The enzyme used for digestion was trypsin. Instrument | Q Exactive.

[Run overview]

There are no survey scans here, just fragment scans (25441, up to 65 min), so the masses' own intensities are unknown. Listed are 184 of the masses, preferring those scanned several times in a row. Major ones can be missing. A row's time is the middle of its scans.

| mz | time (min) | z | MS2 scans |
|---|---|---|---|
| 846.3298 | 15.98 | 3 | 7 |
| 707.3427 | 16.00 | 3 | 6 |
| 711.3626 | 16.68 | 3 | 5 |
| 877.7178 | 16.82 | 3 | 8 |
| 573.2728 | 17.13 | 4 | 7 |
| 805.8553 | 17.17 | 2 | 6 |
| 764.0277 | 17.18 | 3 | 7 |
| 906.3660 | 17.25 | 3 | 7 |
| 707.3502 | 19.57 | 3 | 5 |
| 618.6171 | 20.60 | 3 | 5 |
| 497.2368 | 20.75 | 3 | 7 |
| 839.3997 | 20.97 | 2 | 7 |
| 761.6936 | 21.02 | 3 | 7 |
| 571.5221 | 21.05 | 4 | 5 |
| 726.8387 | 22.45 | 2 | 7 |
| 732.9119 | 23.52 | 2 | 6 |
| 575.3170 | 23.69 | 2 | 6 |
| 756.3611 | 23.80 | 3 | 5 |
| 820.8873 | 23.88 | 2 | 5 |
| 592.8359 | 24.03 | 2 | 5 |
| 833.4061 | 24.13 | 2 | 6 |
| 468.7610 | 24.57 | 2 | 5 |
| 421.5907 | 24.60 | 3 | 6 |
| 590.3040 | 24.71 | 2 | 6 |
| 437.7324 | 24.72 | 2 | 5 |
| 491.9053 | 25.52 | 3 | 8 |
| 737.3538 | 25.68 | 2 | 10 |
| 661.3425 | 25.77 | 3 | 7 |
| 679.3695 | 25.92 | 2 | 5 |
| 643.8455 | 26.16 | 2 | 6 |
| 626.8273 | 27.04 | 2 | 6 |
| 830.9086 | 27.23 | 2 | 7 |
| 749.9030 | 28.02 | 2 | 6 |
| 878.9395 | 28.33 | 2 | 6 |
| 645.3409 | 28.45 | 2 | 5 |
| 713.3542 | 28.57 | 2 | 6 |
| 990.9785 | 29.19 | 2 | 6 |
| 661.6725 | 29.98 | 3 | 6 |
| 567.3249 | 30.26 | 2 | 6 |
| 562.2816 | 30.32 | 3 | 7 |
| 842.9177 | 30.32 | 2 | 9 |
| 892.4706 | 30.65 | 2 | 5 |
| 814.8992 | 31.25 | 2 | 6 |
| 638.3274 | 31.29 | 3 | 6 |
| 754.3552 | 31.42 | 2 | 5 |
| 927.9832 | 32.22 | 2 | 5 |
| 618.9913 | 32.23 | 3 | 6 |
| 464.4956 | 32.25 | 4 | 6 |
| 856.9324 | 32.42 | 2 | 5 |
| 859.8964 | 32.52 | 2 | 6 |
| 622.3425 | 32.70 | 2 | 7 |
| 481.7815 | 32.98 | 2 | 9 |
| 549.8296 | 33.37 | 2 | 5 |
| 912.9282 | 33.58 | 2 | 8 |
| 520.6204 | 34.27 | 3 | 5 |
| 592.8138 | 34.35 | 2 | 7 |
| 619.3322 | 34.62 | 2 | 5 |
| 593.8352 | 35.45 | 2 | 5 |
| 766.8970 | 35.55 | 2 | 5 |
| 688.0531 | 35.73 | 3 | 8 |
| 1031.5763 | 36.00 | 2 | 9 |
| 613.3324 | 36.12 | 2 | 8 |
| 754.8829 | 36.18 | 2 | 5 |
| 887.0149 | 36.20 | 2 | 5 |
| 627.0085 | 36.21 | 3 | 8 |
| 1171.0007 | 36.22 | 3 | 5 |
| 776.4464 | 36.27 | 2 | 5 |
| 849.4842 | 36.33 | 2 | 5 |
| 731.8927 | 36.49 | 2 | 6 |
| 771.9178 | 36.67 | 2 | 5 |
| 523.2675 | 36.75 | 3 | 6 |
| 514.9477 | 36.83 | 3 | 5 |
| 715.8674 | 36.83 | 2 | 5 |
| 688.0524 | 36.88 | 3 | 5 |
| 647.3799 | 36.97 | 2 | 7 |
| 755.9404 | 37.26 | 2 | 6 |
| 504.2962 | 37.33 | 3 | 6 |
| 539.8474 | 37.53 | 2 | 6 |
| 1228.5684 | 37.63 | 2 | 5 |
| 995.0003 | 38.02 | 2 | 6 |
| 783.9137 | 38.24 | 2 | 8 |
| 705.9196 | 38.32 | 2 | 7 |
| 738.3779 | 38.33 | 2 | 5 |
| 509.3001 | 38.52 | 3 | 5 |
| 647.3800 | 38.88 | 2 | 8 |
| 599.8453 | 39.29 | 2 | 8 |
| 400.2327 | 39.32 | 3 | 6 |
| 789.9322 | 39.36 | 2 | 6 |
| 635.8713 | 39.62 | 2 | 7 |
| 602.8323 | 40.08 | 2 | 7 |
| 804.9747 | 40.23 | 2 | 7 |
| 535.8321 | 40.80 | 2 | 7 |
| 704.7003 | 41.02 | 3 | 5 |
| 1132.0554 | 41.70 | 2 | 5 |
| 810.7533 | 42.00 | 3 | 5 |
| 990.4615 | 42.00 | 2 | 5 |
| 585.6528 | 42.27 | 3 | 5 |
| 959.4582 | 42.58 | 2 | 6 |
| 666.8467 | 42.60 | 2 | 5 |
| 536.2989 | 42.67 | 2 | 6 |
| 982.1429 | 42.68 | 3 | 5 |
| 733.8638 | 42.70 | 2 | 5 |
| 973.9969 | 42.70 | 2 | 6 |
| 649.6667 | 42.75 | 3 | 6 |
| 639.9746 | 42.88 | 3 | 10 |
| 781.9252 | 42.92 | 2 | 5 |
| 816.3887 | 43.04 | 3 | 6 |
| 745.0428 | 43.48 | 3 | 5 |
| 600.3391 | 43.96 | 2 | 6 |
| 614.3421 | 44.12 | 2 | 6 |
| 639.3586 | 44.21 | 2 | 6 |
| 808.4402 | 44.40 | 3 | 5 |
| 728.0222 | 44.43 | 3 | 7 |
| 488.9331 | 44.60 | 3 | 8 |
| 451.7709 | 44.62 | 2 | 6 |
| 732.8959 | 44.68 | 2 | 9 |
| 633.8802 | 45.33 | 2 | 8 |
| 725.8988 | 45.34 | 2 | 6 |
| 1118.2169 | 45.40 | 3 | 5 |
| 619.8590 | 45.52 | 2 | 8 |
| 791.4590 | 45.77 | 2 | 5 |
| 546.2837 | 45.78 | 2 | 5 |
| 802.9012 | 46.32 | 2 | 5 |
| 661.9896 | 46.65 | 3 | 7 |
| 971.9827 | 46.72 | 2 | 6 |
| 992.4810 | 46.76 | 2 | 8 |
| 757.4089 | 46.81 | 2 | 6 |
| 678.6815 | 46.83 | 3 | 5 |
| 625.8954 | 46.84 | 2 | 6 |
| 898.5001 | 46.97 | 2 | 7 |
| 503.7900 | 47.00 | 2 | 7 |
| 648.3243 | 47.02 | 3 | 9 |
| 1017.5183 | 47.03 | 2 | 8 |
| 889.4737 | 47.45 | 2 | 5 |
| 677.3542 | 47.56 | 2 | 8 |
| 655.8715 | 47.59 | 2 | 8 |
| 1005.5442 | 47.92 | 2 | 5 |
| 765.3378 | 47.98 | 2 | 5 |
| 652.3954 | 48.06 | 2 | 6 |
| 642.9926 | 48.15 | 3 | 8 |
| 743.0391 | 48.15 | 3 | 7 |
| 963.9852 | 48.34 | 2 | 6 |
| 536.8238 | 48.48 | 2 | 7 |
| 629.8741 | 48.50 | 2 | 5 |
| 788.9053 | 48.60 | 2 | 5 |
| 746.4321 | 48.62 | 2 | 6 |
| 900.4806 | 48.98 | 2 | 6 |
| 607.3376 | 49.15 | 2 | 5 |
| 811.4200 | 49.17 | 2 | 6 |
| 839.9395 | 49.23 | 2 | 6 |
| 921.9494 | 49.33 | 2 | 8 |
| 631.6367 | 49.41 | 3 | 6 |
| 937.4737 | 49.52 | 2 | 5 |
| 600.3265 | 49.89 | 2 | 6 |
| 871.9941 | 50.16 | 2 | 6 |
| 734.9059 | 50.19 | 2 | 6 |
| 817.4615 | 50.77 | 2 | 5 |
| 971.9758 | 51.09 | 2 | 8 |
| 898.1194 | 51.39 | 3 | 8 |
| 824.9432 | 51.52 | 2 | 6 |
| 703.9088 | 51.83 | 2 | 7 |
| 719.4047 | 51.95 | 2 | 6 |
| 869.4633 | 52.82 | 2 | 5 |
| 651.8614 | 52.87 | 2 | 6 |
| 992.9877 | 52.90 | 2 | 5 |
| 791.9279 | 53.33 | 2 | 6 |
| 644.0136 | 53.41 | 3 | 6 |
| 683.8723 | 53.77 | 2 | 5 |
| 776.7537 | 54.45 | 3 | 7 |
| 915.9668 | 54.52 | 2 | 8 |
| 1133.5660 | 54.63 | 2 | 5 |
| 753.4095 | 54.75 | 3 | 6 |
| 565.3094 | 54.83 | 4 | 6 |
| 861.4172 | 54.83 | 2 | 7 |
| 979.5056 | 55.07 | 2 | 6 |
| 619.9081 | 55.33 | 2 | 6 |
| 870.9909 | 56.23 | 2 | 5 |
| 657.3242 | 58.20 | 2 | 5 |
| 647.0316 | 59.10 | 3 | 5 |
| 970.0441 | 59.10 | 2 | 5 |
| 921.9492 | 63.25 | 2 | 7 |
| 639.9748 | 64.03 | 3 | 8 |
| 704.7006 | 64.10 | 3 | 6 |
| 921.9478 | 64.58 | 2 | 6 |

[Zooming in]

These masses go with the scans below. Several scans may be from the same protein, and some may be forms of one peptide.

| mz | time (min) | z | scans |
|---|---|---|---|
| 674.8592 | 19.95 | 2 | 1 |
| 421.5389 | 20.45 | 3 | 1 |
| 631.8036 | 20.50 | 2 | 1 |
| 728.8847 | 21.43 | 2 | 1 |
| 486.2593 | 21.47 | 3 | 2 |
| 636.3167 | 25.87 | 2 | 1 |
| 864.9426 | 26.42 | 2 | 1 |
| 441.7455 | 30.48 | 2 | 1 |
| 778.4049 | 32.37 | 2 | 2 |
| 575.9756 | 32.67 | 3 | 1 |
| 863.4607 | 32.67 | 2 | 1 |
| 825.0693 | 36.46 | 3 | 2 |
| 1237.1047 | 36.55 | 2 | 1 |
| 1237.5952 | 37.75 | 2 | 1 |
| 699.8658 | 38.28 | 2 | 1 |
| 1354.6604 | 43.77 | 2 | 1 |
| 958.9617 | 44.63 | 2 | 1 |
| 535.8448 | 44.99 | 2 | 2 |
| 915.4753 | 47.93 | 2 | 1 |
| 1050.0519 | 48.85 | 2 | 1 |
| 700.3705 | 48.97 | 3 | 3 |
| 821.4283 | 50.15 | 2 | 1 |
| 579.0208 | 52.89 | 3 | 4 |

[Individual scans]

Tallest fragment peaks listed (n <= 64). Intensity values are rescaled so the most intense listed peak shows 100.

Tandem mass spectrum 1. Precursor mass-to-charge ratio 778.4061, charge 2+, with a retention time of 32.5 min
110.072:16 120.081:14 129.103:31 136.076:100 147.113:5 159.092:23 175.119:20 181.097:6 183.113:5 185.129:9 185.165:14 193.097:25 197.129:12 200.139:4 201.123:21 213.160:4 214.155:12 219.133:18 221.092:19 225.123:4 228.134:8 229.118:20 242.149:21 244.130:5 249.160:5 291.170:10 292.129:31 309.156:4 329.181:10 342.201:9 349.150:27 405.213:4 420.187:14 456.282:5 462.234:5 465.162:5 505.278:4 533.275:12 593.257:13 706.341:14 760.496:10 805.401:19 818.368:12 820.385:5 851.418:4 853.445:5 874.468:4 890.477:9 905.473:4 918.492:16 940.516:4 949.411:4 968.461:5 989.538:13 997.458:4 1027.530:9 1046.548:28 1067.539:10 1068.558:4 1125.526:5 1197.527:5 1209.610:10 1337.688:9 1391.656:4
Interpreted peaks: 136.08 = imm. Y, 185.17 = a2, 201.12 = y2-H2O, 213.16 = b2, 219.13 = y2, 242.15 = IAG internal, 292.13 = AGY internal, 329.18 = y3-H2O, 349.15 = GYQ internal, 405.21 = YQI internal, 420.19 = AGYQ internal, 456.28 = b4, 462.23 = GYQI internal, 465.16 = DEGY internal, 805.40 = b7, 918.49 = b8, 989.54 = b9, 1046.55 = b10, 1197.53 = y11-H2O, 1209.61 = b11, 1337.69 = b12
Call: VLKDEGYIAGYQIS
Confidence: 99%

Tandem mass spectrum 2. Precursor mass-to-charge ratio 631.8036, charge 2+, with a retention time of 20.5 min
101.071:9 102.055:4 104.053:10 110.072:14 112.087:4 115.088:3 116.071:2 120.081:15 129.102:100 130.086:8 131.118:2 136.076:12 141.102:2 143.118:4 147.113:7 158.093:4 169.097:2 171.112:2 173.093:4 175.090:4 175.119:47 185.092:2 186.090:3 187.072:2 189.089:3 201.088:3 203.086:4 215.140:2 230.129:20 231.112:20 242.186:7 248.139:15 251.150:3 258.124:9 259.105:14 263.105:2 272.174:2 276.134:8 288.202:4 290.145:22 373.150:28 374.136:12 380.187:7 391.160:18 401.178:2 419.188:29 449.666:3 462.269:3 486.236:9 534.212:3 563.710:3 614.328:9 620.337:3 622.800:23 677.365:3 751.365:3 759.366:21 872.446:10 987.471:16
Interpreted peaks: 101.07 = a1, 102.06 = imm. E, 112.09 = imm. R-NH3, 120.08 = imm. F, 158.09 = y1-NH3, 175.12 = y1, 242.19 = LK internal, 248.14 = a2, 258.12 = b2-H2O, 259.11 = b2-NH3, 263.11 = FD internal, 276.13 = b2, 290.15 = y2, 373.15 = b3-H2O, 374.14 = b3-NH3, 380.19 = y6++, 391.16 = b3, 401.18 = y3-H2O, 419.19 = y3, 486.24 = b4-H2O, 534.21 = y4, 614.33 = b5-H2O, 622.80 = p-H2O++, 759.37 = y6, 872.45 = y7, 987.47 = y8
Call: QFDLKPDEDR
Confidence: 99%

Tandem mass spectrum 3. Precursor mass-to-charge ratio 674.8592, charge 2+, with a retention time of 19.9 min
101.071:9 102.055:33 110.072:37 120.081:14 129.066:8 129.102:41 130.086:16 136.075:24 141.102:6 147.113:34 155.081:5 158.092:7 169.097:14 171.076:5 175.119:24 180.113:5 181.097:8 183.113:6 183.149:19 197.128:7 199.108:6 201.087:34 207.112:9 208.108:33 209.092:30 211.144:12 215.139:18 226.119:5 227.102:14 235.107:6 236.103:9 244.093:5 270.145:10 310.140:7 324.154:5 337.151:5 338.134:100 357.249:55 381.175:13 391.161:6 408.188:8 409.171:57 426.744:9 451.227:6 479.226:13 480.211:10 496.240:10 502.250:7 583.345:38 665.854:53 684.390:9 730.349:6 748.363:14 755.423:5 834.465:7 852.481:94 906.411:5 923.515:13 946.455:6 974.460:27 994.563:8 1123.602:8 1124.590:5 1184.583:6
Interpreted peaks: 101.07 = a1, 102.06 = imm. E, 129.10 = y1-H2O, 130.09 = y1-NH3, 141.10 = AP-CO internal, 147.11 = y1, 169.10 = AP internal, 181.10 = TP-H2O internal, 183.15 = PI-CO internal, 199.11 = TP internal, 201.09 = EA internal, 208.11 = b2-H2O, 209.09 = b2-NH3, 211.14 = PI internal, 226.12 = b2, 227.10 = PE internal, 270.15 = PAT internal, 324.15 = PEP internal, 337.15 = b3-H2O, 338.13 = b3-NH3, 357.25 = y3, 408.19 = b4-H2O, 409.17 = b4-NH3, 426.74 = y8++, 479.23 = b5-H2O, 480.21 = b5-NH3, 496.24 = PATPE internal, 583.35 = y5, 665.85 = p-H2O++, 684.39 = y6, 748.36 = b8-H2O, 755.42 = y7, 834.47 = y8-H2O, 852.48 = y8, 923.52 = y9, 974.46 = b10-H2O, 994.56 = y10, 1123.60 = y11, 1184.58 = b12-H2O
Call: QPEAAPATPEPIK
Confidence: 99%

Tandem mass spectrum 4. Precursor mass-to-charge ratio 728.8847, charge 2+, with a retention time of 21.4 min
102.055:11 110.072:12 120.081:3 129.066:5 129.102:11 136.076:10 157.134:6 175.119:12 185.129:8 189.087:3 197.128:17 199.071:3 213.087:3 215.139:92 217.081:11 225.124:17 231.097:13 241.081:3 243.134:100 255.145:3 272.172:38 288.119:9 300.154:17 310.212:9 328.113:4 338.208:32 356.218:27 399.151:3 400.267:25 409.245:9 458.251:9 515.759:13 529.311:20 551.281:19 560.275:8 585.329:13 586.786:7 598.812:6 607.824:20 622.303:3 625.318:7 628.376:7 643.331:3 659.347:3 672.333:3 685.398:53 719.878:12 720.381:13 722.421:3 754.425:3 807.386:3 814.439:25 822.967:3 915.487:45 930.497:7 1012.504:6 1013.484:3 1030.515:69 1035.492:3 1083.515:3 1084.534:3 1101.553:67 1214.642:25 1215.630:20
Interpreted peaks: 102.06 = a1, 157.13 = LA-CO internal, 175.12 = y1, 185.13 = LA internal, 189.09 = DT-CO internal, 199.07 = DT-H2O internal, 213.09 = TE-H2O internal, 215.14 = a2, 217.08 = DT internal, 225.12 = b2-H2O, 231.10 = TE internal, 243.13 = b2, 255.15 = y2-NH3, 272.17 = y2, 288.12 = ADT internal, 300.15 = LAD internal, 338.21 = b3-H2O, 356.22 = b3, 400.27 = y3, 409.25 = b4-H2O, 458.25 = y8++, 515.76 = y9++, 529.31 = y4, 551.28 = y10++, 598.81 = y11-H2O++, 607.82 = y11++, 625.32 = b6-H2O, 628.38 = y5, 643.33 = b6, 685.40 = y6, 719.88 = p-H2O++, 720.38 = p-NH3++, 814.44 = y7, 915.49 = y8, 1012.50 = y9-H2O, 1013.48 = y9-NH3, 1030.52 = y9, 1084.53 = y10-NH3, 1101.55 = y10, 1214.64 = y11
Call: ELLADTEGVEKPR
Confidence: 99%

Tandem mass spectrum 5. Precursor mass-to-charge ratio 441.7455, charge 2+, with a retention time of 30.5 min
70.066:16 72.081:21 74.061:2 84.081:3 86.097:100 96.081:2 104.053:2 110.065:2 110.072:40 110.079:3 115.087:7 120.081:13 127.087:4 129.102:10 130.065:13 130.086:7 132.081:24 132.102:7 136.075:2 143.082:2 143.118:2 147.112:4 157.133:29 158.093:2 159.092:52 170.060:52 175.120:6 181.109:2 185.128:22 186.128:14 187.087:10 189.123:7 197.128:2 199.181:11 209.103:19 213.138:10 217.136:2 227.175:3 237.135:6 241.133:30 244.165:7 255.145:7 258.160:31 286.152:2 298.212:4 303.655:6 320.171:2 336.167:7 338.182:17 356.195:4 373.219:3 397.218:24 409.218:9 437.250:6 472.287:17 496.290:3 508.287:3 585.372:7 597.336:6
Interpreted peaks: 72.08 = imm. V, 74.06 = imm. T, 86.10 = imm. L/I, 110.07 = imm. H, 132.10 = y1, 159.09 = imm. W, 181.11 = HA-CO internal, 189.12 = y2, 209.10 = HA internal, 237.14 = VH internal, 258.16 = a2, 286.15 = b2, 320.17 = TVH-H2O internal, 338.18 = TVH internal, 397.22 = y4, 409.22 = TVHA internal, 437.25 = VTVH internal, 496.29 = y5, 597.34 = y6
Call: WVTVHAGL
Confidence: 70%

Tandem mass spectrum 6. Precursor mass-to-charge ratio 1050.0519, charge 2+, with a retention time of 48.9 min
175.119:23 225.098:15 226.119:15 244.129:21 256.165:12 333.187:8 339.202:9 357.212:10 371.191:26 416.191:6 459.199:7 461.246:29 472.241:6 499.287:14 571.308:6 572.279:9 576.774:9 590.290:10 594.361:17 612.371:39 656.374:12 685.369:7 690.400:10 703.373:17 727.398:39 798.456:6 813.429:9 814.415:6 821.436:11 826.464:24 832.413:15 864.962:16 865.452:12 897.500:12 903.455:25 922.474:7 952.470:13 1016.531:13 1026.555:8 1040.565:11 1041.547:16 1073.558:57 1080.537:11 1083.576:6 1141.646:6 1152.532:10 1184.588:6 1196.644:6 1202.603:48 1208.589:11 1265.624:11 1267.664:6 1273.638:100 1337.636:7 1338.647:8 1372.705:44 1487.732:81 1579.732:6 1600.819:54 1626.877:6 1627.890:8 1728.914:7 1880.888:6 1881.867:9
Interpreted peaks: 175.12 = y1, 244.13 = DK internal, 256.17 = b3, 357.21 = LDK internal, 371.19 = b4, 461.25 = y5, 472.24 = DKLD internal, 499.29 = b5, 572.28 = y6-H2O, 590.29 = y6, 594.36 = b6-H2O, 612.37 = b6, 685.37 = y7-H2O, 703.37 = y7, 727.40 = b7, 814.42 = y8-H2O, 826.46 = b8, 832.41 = y8, 864.96 = y17++, 897.50 = b9, 903.46 = y9, 922.47 = y18++, 1016.53 = y10, 1026.56 = b10, 1041.55 = p-NH3++, 1073.56 = y11, 1083.58 = b11, 1184.59 = y12-H2O, 1196.64 = b12, 1202.60 = y12, 1273.64 = y13, 1372.71 = y14, 1487.73 = y15, 1600.82 = y16, 1728.91 = y17
Call: AALDKLDVAEGLAELEGSAAR
Confidence: 99%
Another precursor seems to contribute: HSAYILQHSDLPGFNQEQQMMMATLVR/3 at m/z 1049.17, with 225.10 = b2, 459.20 = b4, 690.40 = y6, 813.43 = b7, 821.44 = y7, 1080.54 = y9, 1208.59 = y10, 1265.62 = b11, 1337.64 = y11, 1579.73 = y13, 1880.89 = y16

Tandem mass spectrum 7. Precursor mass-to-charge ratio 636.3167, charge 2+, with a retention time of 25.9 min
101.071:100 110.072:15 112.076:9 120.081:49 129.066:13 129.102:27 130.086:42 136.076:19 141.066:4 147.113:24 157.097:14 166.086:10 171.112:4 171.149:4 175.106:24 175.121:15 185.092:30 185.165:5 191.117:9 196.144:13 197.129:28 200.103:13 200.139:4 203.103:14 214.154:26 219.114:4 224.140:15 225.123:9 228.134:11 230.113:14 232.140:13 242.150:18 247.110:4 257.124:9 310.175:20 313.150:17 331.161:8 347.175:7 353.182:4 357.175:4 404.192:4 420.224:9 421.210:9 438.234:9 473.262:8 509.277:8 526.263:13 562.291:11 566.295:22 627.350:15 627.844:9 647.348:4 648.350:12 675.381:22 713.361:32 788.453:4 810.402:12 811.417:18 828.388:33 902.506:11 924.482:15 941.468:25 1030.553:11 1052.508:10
Interpreted peaks: 101.07 = imm. Q, 120.08 = imm. F, 129.07 = GA internal, 129.10 = y1-H2O, 130.09 = y1-NH3, 136.08 = imm. Y, 147.11 = y1, 175.11 = a2, 185.09 = b2-H2O, 200.10 = AQ internal, 203.10 = b2, 214.15 = QL-CO internal, 230.11 = TQ internal, 242.15 = QL internal, 257.12 = GAQ internal, 310.18 = y2, 313.15 = b3-H2O, 331.16 = b3, 357.18 = QLD internal, 404.19 = FGAQ internal, 420.22 = y3-H2O, 421.21 = y3-NH3, 438.23 = y3, 509.28 = y4, 526.26 = y9-H2O++, 566.30 = y5, 713.36 = y6, 828.39 = y7, 941.47 = y8, 1052.51 = y9-NH3
Call: TTQLDFGAQYK
Confidence: 99%

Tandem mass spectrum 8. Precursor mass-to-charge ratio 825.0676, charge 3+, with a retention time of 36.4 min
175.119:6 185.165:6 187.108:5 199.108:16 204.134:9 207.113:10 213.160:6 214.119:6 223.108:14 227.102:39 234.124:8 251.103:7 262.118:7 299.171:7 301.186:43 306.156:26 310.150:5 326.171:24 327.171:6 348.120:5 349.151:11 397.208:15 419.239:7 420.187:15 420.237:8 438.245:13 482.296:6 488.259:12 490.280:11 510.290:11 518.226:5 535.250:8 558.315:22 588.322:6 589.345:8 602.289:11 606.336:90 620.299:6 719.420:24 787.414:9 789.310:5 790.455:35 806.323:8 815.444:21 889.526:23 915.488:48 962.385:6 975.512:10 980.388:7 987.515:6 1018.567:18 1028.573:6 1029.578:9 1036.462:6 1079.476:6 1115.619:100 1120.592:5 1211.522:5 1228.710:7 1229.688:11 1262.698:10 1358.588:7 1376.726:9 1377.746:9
Interpreted peaks: 187.11 = y2-NH3, 199.11 = PE-CO internal, 204.13 = y2, 214.12 = VN internal, 223.11 = a2, 227.10 = PE internal, 234.12 = NF-CO internal, 251.10 = b2, 262.12 = NF internal, 301.19 = y3, 306.16 = PAH internal, 326.17 = PEV internal, 348.12 = b3-H2O, 397.21 = PEVA internal, 419.24 = LPAH internal, 420.24 = y4-H2O, 438.25 = y4, 510.29 = PEVAL internal, 558.32 = y11++, 606.34 = y6, 719.42 = y7, 790.46 = y8, 806.32 = b8-H2O, 889.53 = y9, 980.39 = b10-H2O, 1018.57 = y10, 1079.48 = b11-H2O, 1115.62 = y11, 1211.52 = b12, 1262.70 = y12, 1358.59 = b13, 1376.73 = y13
Call: YSDNGTSVSSVNFPEVALPAHPGK
Confidence: 99%

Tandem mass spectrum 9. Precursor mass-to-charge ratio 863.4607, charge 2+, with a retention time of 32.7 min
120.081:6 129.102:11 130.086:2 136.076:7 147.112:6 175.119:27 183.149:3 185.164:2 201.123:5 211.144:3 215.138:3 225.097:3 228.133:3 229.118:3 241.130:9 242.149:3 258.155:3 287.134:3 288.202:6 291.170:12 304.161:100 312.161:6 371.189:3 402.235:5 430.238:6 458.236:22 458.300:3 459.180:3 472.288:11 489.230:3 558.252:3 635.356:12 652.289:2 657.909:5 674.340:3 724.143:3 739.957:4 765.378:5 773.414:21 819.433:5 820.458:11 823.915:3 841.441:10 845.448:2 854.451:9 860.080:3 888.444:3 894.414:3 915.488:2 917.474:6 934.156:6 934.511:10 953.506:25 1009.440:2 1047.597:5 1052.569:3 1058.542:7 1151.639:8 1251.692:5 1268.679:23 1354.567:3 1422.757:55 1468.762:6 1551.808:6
Interpreted peaks: 175.12 = y1, 183.15 = PL-CO internal, 201.12 = ID-CO internal, 211.14 = PL internal, 229.12 = ID internal, 241.13 = b2-NH3, 258.16 = b2, 287.13 = y2-NH3, 304.16 = y2, 312.16 = b3-NH3, 371.19 = VVGD internal, 430.24 = a4, 458.24 = b4, 459.18 = y4-NH3, 558.25 = y5-NH3, 674.34 = y6, 773.41 = y7, 820.46 = b8-H2O, 854.45 = p-H2O++, 888.44 = y8, 953.51 = b9, 1052.57 = b10, 1058.54 = y10, 1151.64 = b11, 1268.68 = y12, 1422.76 = b14, 1468.76 = y14, 1551.81 = b15
Call: TRAEPLGIDVVVGDER
Confidence: 99%

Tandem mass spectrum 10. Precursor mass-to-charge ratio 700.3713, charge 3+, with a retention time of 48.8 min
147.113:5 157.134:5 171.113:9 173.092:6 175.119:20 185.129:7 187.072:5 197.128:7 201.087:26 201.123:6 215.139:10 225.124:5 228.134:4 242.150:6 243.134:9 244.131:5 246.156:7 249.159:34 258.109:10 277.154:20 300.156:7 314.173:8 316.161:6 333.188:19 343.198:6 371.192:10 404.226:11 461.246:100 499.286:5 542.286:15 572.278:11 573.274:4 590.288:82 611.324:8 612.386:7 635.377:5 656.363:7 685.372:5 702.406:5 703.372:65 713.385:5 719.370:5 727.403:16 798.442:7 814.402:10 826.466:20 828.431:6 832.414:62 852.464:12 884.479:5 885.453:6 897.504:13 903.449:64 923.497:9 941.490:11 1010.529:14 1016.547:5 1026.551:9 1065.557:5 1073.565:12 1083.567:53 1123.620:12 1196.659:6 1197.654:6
Same neutral mass as scan 6, at another charge and at about the same time. Recurring here: that scan's b12, y1, y5, y6, y7, y8, y9 and y11.
Interpreted peaks: 157.13 = AL-CO internal, 171.11 = VA internal, 173.09 = AE-CO internal, 175.12 = y1, 185.13 = AL internal, 187.07 = EG internal, 201.09 = AE internal, 215.14 = EL-CO internal, 225.12 = EL-H2O internal, 242.15 = GLA internal, 243.13 = EL internal, 244.13 = DK internal, 246.16 = y2, 258.11 = AEG internal, 300.16 = ALD internal, 314.17 = LAE internal, 343.20 = a4, 371.19 = b4, 404.23 = y4, 461.25 = y5, 499.29 = b5, 542.29 = b11++, 572.28 = y6-H2O, 590.29 = y6, 703.37 = y7, 727.40 = b7, 814.40 = y8-H2O, 826.47 = b8, 832.41 = y8, 897.50 = b9, 903.45 = y9, 1026.55 = b10, 1065.56 = b11-H2O, 1073.57 = y11, 1083.57 = b11, 1196.66 = b12, 1197.65 = b12 M+1
Call: AALDKLDVAEGLAELEGSAAR
Confidence: 98%

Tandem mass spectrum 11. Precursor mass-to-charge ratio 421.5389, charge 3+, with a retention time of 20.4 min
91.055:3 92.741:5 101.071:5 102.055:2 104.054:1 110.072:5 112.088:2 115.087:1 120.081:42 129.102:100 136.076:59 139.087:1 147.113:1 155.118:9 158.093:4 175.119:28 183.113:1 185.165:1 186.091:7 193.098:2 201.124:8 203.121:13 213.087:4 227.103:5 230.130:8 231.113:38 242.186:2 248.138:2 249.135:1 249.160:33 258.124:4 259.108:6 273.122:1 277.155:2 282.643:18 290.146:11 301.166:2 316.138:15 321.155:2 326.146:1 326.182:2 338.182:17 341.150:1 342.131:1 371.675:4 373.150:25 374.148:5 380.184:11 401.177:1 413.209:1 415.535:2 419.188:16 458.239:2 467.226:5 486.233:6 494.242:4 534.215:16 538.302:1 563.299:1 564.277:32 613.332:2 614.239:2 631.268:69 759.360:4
The same neutral mass as scan 2, at another charge and at about the same time. Recurring here: scan 2's y1, y2, y3, y4, y6 and y6++.
Interpreted peaks: 101.07 = a1, 102.06 = imm. E, 112.09 = imm. R-NH3, 120.08 = imm. F, 158.09 = y1-NH3, 175.12 = y1, 213.09 = PD internal, 242.19 = LK internal, 248.14 = a2, 258.12 = b2-H2O, 259.11 = b2-NH3, 273.12 = y2-NH3, 290.15 = y2, 316.14 = y5++, 342.13 = PDE internal, 371.68 = y6-NH3++, 373.15 = b3-H2O, 380.18 = y6++, 401.18 = y3-H2O, 415.54 = p-H2O+++, 419.19 = y3, 486.23 = b4-H2O, 494.24 = y8++, 534.22 = y4, 614.24 = y5-NH3, 631.27 = y5, 759.36 = y6
Call: QFDLKPDEDR
Confidence: 99%

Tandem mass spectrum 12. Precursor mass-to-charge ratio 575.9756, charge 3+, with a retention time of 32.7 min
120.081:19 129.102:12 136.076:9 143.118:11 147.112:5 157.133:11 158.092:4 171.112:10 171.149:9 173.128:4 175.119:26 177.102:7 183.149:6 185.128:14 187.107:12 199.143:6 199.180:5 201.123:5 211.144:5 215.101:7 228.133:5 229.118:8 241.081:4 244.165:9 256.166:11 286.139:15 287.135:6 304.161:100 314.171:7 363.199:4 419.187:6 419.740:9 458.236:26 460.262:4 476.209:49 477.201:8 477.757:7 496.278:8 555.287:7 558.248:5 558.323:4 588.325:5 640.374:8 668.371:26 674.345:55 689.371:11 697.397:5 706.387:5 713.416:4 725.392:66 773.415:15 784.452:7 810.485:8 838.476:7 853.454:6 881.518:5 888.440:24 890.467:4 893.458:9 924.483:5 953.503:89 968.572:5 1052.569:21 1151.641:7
Same neutral mass as scan 9, at another charge and at about the same time. Recurring here: that scan's b9, b10, b11, y1, y2, y6, y7 and y8.
Interpreted peaks: 143.12 = LG-CO internal, 158.09 = y1-NH3, 171.11 = LG internal, 171.15 = VV-CO internal, 175.12 = y1, 183.15 = PL-CO internal, 187.11 = DV-CO internal, 199.14 = VV internal, 201.12 = ID-CO internal, 211.14 = PL internal, 215.10 = DV internal, 229.12 = ID internal, 286.14 = GID internal, 287.14 = y2-NH3, 304.16 = y2, 314.17 = DVV internal, 363.20 = b7++, 419.19 = y3, 419.74 = b8++, 458.24 = b4, 476.21 = y4, 496.28 = PLGID internal, 555.29 = b5, 558.25 = y5-NH3, 640.37 = a6, 668.37 = b6, 674.35 = y6, 697.40 = a7, 725.39 = b7, 773.42 = y7, 810.49 = a8, 838.48 = b8, 888.44 = y8, 953.50 = b9, 1052.57 = b10, 1151.64 = b11
Call: TRAEPLGIDVVVGDER
Confidence: 99%
Another precursor seems to contribute: IAALAVEAGIPK/2 at m/z 576.85, with 147.11 = y1, 185.13 = b2, 244.17 = y2, 256.17 = b3, 713.42 = y7, 784.45 = y8, 968.57 = y10

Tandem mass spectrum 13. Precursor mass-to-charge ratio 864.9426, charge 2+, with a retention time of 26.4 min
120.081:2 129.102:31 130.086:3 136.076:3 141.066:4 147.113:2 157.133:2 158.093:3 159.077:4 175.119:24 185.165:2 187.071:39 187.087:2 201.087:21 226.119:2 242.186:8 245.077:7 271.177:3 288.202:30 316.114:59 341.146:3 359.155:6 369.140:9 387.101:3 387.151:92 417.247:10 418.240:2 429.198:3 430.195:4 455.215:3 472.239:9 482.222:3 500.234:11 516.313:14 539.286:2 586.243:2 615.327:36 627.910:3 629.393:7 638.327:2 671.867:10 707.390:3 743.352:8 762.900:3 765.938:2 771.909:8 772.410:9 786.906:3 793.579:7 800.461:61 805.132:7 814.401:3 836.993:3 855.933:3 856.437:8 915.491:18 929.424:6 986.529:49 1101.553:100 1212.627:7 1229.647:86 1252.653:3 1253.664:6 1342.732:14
Interpreted peaks: 158.09 = y1-NH3, 159.08 = a2, 175.12 = y1, 187.07 = b2, 201.09 = EA internal, 242.19 = IK internal, 245.08 = DE internal, 271.18 = y2-NH3, 288.20 = y2, 316.11 = b3, 359.16 = a4, 369.14 = b4-H2O, 387.15 = b4, 417.25 = y3, 429.20 = DEAI internal, 430.20 = KDAD internal, 472.24 = a5, 482.22 = b5-H2O, 500.23 = b5, 516.31 = y4, 615.33 = y11++, 629.39 = y5, 671.87 = y12++, 707.39 = y13++, 743.35 = b7, 762.90 = y14-H2O++, 771.91 = y14++, 772.41 = y14++ M+1, 800.46 = y7, 814.40 = b8, 855.93 = p-H2O++, 915.49 = y8, 929.42 = b9, 986.53 = y9, 1101.55 = y10, 1212.63 = y11-NH3, 1229.65 = y11, 1342.73 = y12
Call: ADEAIKDADGNIVELR
Confidence: 99%

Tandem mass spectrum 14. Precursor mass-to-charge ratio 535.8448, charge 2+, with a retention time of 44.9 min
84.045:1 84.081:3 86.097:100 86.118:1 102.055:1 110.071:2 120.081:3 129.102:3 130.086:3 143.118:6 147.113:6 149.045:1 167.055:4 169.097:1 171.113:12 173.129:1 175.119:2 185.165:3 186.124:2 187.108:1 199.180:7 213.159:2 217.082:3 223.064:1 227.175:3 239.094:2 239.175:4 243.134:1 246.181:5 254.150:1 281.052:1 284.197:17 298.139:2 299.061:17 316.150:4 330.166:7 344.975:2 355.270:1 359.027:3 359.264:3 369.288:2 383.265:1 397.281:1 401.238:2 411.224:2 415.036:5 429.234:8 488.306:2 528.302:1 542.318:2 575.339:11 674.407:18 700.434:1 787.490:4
Interpreted peaks: 84.05 = imm. E-H2O, 84.08 = imm. K-NH3, 86.10 = imm. L/I, 102.06 = imm. E, 129.10 = y1-H2O, 130.09 = y1-NH3, 143.12 = a2, 147.11 = y1, 169.10 = VS-H2O internal, 171.11 = b2, 185.17 = LV-CO internal, 187.11 = VS internal, 199.18 = LL-CO internal, 213.16 = LV internal, 217.08 = SE internal, 227.18 = LL internal, 243.13 = EL internal, 246.18 = y2, 284.20 = b3, 298.14 = VSE-H2O internal, 316.15 = VSE internal, 330.17 = SEL internal, 359.26 = y3, 369.29 = a4, 383.27 = GLLV internal, 397.28 = b4, 429.23 = LVSE internal, 488.31 = y4, 575.34 = y5, 674.41 = y6, 787.49 = y7
Call: LGLLVSELVK
Confidence: 99%

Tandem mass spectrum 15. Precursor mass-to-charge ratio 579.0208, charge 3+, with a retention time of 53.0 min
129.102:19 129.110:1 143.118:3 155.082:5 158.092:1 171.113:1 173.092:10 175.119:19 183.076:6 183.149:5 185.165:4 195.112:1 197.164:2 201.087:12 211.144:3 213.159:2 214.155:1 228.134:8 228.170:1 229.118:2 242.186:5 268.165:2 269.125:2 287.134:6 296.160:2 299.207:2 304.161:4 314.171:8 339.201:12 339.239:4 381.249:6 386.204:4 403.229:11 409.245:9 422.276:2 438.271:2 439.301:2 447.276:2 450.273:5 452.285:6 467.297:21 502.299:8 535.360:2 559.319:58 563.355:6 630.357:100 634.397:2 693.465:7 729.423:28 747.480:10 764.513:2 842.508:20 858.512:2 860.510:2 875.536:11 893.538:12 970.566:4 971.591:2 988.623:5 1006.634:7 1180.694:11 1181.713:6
Interpreted peaks: 143.12 = VA-CO internal, 158.09 = y1-NH3, 171.11 = VA internal, 173.09 = a2, 175.12 = y1, 183.08 = b2-H2O, 183.15 = PL-CO internal, 185.17 = LV-CO internal, 201.09 = b2, 211.14 = PL internal, 213.16 = LV internal, 228.13 = VAG internal, 229.12 = VE internal, 242.19 = LK internal, 287.13 = y2-NH3, 296.16 = b3-H2O, 304.16 = y2, 314.17 = b3, 339.20 = PLQ internal, 339.24 = LKP internal, 386.20 = y3-NH3, 403.23 = y3, 409.25 = b4-H2O, 438.27 = b8-H2O++, 447.28 = b8++, 452.29 = PLQL internal, 467.30 = KPLQ internal, 502.30 = y4, 559.32 = y5, 630.36 = y6, 634.40 = b6-H2O, 729.42 = y7, 747.48 = b7-H2O, 842.51 = y8, 875.54 = b8-H2O, 893.54 = b8, 970.57 = y9, 988.62 = b9-H2O, 1006.63 = b9, 1180.69 = y11
Call: EALLKPLQLVAGVVER
Confidence: 99%

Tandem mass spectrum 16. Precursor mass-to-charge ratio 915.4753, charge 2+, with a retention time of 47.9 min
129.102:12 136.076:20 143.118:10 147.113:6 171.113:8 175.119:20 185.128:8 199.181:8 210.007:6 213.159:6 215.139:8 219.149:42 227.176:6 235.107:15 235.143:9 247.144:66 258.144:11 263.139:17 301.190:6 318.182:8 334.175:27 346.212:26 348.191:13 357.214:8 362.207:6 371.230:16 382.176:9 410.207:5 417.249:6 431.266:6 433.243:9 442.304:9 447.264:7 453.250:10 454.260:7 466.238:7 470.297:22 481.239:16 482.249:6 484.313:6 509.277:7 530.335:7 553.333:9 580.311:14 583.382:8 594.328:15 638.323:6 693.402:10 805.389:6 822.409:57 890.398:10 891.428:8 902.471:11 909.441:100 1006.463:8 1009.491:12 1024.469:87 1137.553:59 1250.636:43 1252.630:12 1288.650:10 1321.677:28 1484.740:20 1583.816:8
Interpreted peaks: 136.08 = imm. Y, 175.12 = y1, 185.13 = AL internal, 199.18 = LL-CO internal, 219.15 = a2, 227.18 = LL internal, 235.11 = YA internal, 235.14 = VY-CO internal, 247.14 = b2, 263.14 = VY internal, 334.18 = VYA internal, 346.21 = b3, 348.19 = YAL internal, 362.21 = VVY internal, 433.24 = VVYA internal, 466.24 = y4, 509.28 = b4, 580.31 = b5, 638.32 = y6, 693.40 = b6, 805.39 = y8-NH3, 822.41 = y8, 891.43 = y9-H2O, 909.44 = y9, 1006.46 = y10-H2O, 1024.47 = y10, 1137.55 = y11, 1250.64 = y12, 1321.68 = y13, 1484.74 = y14, 1583.82 = y15
Call: FVVYALLDSPSATGAYR
Confidence: 99%

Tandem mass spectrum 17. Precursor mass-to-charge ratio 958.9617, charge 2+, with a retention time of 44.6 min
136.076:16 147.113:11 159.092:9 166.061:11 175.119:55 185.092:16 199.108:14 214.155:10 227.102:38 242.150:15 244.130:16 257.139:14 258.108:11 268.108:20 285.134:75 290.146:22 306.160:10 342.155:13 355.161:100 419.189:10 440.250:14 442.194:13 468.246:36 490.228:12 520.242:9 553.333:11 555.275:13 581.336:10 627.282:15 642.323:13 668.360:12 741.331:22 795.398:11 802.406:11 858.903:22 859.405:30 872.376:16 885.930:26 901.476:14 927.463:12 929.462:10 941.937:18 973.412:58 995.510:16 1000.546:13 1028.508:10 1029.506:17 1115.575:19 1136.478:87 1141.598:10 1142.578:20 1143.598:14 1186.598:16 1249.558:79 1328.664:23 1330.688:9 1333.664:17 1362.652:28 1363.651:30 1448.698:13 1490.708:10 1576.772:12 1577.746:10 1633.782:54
Interpreted peaks: 136.08 = imm. Y, 175.12 = y1, 290.15 = y2, 355.16 = PEQ internal, 419.19 = y3, 442.19 = SPEQ internal, 468.25 = PEQI internal, 490.23 = y4, 555.28 = b5, 627.28 = y5, 668.36 = b6, 741.33 = y6, 858.90 = y14++, 859.41 = y14++ M+1, 872.38 = y7, 973.41 = y8, 1136.48 = y9, 1249.56 = y10, 1362.65 = y11, 1363.65 = y11 M+1, 1490.71 = y12
Call: LSPEQILYTMNHAEDR
Confidence: 99%

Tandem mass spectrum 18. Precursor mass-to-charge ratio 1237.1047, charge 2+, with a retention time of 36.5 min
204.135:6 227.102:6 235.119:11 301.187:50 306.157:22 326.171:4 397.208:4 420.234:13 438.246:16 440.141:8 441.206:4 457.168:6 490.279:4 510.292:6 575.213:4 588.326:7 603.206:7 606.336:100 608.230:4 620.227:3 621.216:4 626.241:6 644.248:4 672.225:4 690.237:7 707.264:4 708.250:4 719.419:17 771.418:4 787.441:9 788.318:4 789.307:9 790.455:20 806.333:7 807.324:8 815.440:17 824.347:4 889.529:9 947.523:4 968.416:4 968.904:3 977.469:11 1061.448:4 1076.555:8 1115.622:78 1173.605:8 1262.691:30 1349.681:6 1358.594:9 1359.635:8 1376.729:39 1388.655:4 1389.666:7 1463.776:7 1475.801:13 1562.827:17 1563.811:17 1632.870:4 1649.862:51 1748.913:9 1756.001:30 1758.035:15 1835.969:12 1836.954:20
The same neutral mass as scan 8, in a different charge state and at about the same time. Shared peaks include scan 8's y4, y6, y7, y8, y9, y11, y12 and y13.
Interpreted peaks: 204.14 = y2, 227.10 = PE internal, 235.12 = HP internal, 301.19 = y3, 306.16 = PAH internal, 326.17 = PEV internal, 397.21 = PEVA internal, 420.23 = y4-H2O, 438.25 = y4, 510.29 = PEVAL internal, 606.34 = y6, 620.23 = b6-H2O, 621.22 = b6-NH3, 707.26 = b7-H2O, 708.25 = b7-NH3, 719.42 = y7, 790.46 = y8, 806.33 = b8-H2O, 807.32 = b8-NH3, 824.35 = b8, 889.53 = y9, 1115.62 = y11, 1262.69 = y12, 1358.59 = b13, 1376.73 = y13, 1475.80 = y14, 1562.83 = y15, 1649.86 = y16, 1835.97 = y18
Call: YSDNGTSVSSVNFPEVALPAHPGK
Confidence: 99%

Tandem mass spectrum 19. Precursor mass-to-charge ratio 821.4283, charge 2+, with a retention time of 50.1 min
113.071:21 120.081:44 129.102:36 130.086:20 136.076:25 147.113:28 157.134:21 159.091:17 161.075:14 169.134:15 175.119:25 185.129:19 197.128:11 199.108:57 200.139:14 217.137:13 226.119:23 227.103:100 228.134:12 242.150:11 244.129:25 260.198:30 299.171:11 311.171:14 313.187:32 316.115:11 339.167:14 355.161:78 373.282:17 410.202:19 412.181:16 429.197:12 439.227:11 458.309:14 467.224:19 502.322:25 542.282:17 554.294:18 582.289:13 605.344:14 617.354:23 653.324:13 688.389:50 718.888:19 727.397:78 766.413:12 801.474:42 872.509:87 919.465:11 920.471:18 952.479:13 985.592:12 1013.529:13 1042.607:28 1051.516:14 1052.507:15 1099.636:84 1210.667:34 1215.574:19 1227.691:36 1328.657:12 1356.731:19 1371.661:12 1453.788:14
Interpreted peaks: 129.10 = y1-H2O, 130.09 = y1-NH3, 147.11 = y1, 157.13 = IA-CO internal, 161.08 = a2, 185.13 = IA internal, 199.11 = PE-CO internal, 227.10 = PE internal, 228.13 = GGI internal, 242.15 = GIA internal, 260.20 = y2, 299.17 = GGIA internal, 316.12 = ADE internal, 355.16 = PEQ internal, 373.28 = y3, 412.18 = PEQG internal, 429.20 = LADE internal, 502.32 = y4, 582.29 = PEQGGI internal, 605.34 = y12-H2O++, 617.35 = y5, 688.39 = y6, 718.89 = y14-NH3++, 727.40 = y14++, 801.47 = y7, 872.51 = y8, 985.59 = y9, 1042.61 = y10, 1099.64 = y11, 1210.67 = y12-NH3, 1227.69 = y12, 1356.73 = y13, 1453.79 = y14
Call: GMPEQGGIALADELLK
Confidence: 99%

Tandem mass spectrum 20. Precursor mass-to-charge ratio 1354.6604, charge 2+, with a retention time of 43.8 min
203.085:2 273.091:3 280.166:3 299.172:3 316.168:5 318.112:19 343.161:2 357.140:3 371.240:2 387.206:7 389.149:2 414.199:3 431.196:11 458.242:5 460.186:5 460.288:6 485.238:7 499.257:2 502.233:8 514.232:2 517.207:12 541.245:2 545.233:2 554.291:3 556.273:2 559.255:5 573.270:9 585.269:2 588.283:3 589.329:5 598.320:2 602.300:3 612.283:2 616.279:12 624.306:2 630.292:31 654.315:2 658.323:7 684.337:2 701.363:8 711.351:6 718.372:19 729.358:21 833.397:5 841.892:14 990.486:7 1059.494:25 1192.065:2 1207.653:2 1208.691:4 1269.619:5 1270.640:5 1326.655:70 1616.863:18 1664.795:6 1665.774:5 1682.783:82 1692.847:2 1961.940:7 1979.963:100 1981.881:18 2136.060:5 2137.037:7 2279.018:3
Interpreted peaks: 203.09 = AM internal, 299.17 = AAGV internal, 316.17 = AMI internal, 318.11 = b3, 357.14 = PGSD internal, 387.21 = AMIA internal, 431.20 = b4, 460.29 = y4, 502.23 = b5, 573.27 = b6, 589.33 = y5, 602.30 = a7, 612.28 = b7-H2O, 630.29 = b7, 701.36 = a8, 711.35 = b8-H2O, 718.37 = y6, 729.36 = b8, 833.40 = y7, 841.89 = y16++, 990.49 = y19++, 1059.49 = y9, 1269.62 = y11, 1326.66 = y12, 1665.77 = y16-NH3, 1682.78 = y16, 1961.94 = y19-H2O, 1979.96 = y19, 2136.06 = y21
Call: DAMIAAGVPTVPGSDGPLPEDEETALR
Confidence: 99%

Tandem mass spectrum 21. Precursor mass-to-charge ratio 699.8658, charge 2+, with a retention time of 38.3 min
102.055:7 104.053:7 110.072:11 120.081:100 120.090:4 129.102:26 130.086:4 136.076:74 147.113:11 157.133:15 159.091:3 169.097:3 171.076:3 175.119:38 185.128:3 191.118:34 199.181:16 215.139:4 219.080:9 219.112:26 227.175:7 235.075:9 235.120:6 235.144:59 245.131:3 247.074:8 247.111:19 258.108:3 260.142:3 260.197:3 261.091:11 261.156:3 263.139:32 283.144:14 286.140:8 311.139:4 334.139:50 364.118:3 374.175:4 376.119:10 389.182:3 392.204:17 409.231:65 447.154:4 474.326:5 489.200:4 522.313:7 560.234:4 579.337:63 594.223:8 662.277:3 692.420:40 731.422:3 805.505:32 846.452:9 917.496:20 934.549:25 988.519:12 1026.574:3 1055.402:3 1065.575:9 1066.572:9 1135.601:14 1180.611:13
Interpreted peaks: 102.06 = imm. E, 104.05 = imm. M, 110.07 = imm. H, 120.08 = imm. F, 175.12 = y1, 191.12 = a2, 199.18 = LI-CO internal, 219.08 = DM-CO internal, 219.11 = b2, 227.18 = LI internal, 235.12 = PH internal, 247.07 = DM internal, 261.09 = ME internal, 334.14 = b3, 374.18 = MEL internal, 376.12 = DME internal, 392.20 = y3-NH3, 409.23 = y3, 447.15 = ADME internal, 489.20 = DMEL internal, 522.31 = y4, 579.34 = y5, 594.22 = b5, 692.42 = y6, 805.51 = y7, 934.55 = y8, 1180.61 = y10
Call: FADMELIGIPHR
Confidence: 99%
Another precursor seems to contribute: VYFAADEQTLLK/2 at m/z 699.37, with 147.11 = y1, 260.20 = y2, 263.14 = b2, 474.33 = y4, 846.45 = y7, 917.50 = y8, 1135.60 = y10

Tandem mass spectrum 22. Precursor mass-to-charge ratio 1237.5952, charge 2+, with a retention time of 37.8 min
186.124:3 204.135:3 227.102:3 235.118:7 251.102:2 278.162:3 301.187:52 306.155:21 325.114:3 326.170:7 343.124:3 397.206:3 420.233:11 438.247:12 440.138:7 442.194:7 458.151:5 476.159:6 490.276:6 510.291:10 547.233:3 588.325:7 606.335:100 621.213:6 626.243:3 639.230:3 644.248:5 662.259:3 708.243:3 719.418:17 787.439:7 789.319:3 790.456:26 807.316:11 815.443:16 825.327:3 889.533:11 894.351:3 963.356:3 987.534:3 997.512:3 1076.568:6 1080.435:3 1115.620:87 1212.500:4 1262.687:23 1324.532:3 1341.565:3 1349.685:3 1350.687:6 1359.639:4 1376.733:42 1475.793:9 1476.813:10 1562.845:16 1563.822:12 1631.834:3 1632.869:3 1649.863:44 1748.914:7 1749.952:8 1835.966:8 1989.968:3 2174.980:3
Compared with scan 18, the neutral mass is about 0.98 Da heavier. Shared peaks include scan 18's y9, y11, y12, y13, y14, y15, y16 and y18. Shifted by that mass: that scan's b8 to 825.33.
Interpreted peaks: 186.12 = y2-H2O, 204.14 = y2, 227.10 = PE internal, 235.12 = HP internal, 251.10 = b2, 301.19 = y3, 306.16 = PAH internal, 326.17 = PEV internal, 397.21 = PEVA internal, 420.23 = y4-H2O, 438.25 = y4, 510.29 = PEVAL internal, 606.34 = y6, 621.21 = b6-H2O, 639.23 = b6, 708.24 = b7-H2O, 719.42 = y7, 790.46 = y8, 807.32 = b8-H2O, 825.33 = b8, 889.53 = y9, 894.35 = b9-H2O, 997.51 = y20++, 1115.62 = y11, 1212.50 = b12, 1262.69 = y12, 1341.57 = b13-H2O, 1376.73 = y13, 1475.79 = y14, 1562.85 = y15, 1649.86 = y16, 1835.97 = y18
Call: YSDN(deam)GTSVSSVNFPEVALPAHPGK
Confidence: 95%

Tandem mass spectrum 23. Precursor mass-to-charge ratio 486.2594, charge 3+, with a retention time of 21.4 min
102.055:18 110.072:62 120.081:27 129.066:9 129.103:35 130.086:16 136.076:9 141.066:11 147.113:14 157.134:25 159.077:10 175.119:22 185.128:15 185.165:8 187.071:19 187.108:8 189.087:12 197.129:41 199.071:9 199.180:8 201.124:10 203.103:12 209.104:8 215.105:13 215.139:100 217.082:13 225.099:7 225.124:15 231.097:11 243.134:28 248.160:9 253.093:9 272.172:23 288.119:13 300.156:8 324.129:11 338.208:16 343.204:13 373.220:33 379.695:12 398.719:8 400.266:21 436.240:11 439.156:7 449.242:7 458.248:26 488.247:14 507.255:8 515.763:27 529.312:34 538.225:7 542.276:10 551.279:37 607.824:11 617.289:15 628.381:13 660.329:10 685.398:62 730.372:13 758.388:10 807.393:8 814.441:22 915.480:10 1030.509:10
Same neutral mass as scan 4, in a different charge state and at about the same time. Shared peaks include scan 4's y6, y7, y8, y8++, y9, y9++, y10++ and y11++.
Interpreted peaks: 102.06 = a1, 157.13 = LA-CO internal, 159.08 = AD-CO internal, 175.12 = y1, 185.13 = LA internal, 187.07 = AD internal, 189.09 = DT-CO internal, 199.07 = DT-H2O internal, 203.10 = TE-CO internal, 215.14 = a2, 217.08 = DT internal, 225.12 = b2-H2O, 231.10 = TE internal, 243.13 = b2, 272.17 = y2, 288.12 = ADT internal, 300.16 = LAD internal, 338.21 = b3-H2O, 343.20 = y6++, 398.72 = y7-H2O++, 400.27 = y3, 449.24 = y8-H2O++, 458.25 = y8++, 507.26 = y9-NH3++, 515.76 = y9++, 529.31 = y4, 542.28 = b5, 551.28 = y10++, 607.82 = y11++, 628.38 = y5, 685.40 = y6, 814.44 = y7, 915.48 = y8, 1030.51 = y9
Call: ELLADTEGVEKPR
Confidence: 99%

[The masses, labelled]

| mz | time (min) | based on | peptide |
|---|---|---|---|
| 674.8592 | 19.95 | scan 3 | QPEAAPATPEPIK |
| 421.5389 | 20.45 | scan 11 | QFDLKPDEDR |
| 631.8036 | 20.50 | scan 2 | QFDLKPDEDR |
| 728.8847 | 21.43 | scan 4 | ELLADTEGVEKPR |
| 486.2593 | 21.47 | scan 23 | ELLADTEGVEKPR |
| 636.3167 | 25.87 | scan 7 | TTQLDFGAQYK |
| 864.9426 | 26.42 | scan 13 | ADEAIKDADGNIVELR |
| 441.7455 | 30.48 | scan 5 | WVTVHAGL (uncertain) |
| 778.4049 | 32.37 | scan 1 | VLKDEGYIAGYQIS |
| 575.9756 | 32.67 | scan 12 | TRAEPLGIDVVVGDER |
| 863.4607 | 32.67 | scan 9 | TRAEPLGIDVVVGDER |
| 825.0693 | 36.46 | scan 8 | YSDNGTSVSSVNFPEVALPAHPGK |
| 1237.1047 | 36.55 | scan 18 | YSDNGTSVSSVNFPEVALPAHPGK |
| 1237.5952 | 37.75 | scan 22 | YSDN(deam)GTSVSSVNFPEVALPAHPGK |
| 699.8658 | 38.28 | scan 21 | FADMELIGIPHR |
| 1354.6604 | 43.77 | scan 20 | DAMIAAGVPTVPGSDGPLPEDEETALR |
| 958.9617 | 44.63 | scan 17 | LSPEQILYTMNHAEDR |
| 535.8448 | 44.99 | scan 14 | LGLLVSELVK |
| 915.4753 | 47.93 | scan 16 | FVVYALLDSPSATGAYR |
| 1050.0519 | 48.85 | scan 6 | AALDKLDVAEGLAELEGSAAR |
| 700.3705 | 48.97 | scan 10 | AALDKLDVAEGLAELEGSAAR |
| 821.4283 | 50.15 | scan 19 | GMPEQGGIALADELLK |
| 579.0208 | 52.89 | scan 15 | EALLKPLQLVAGVVER |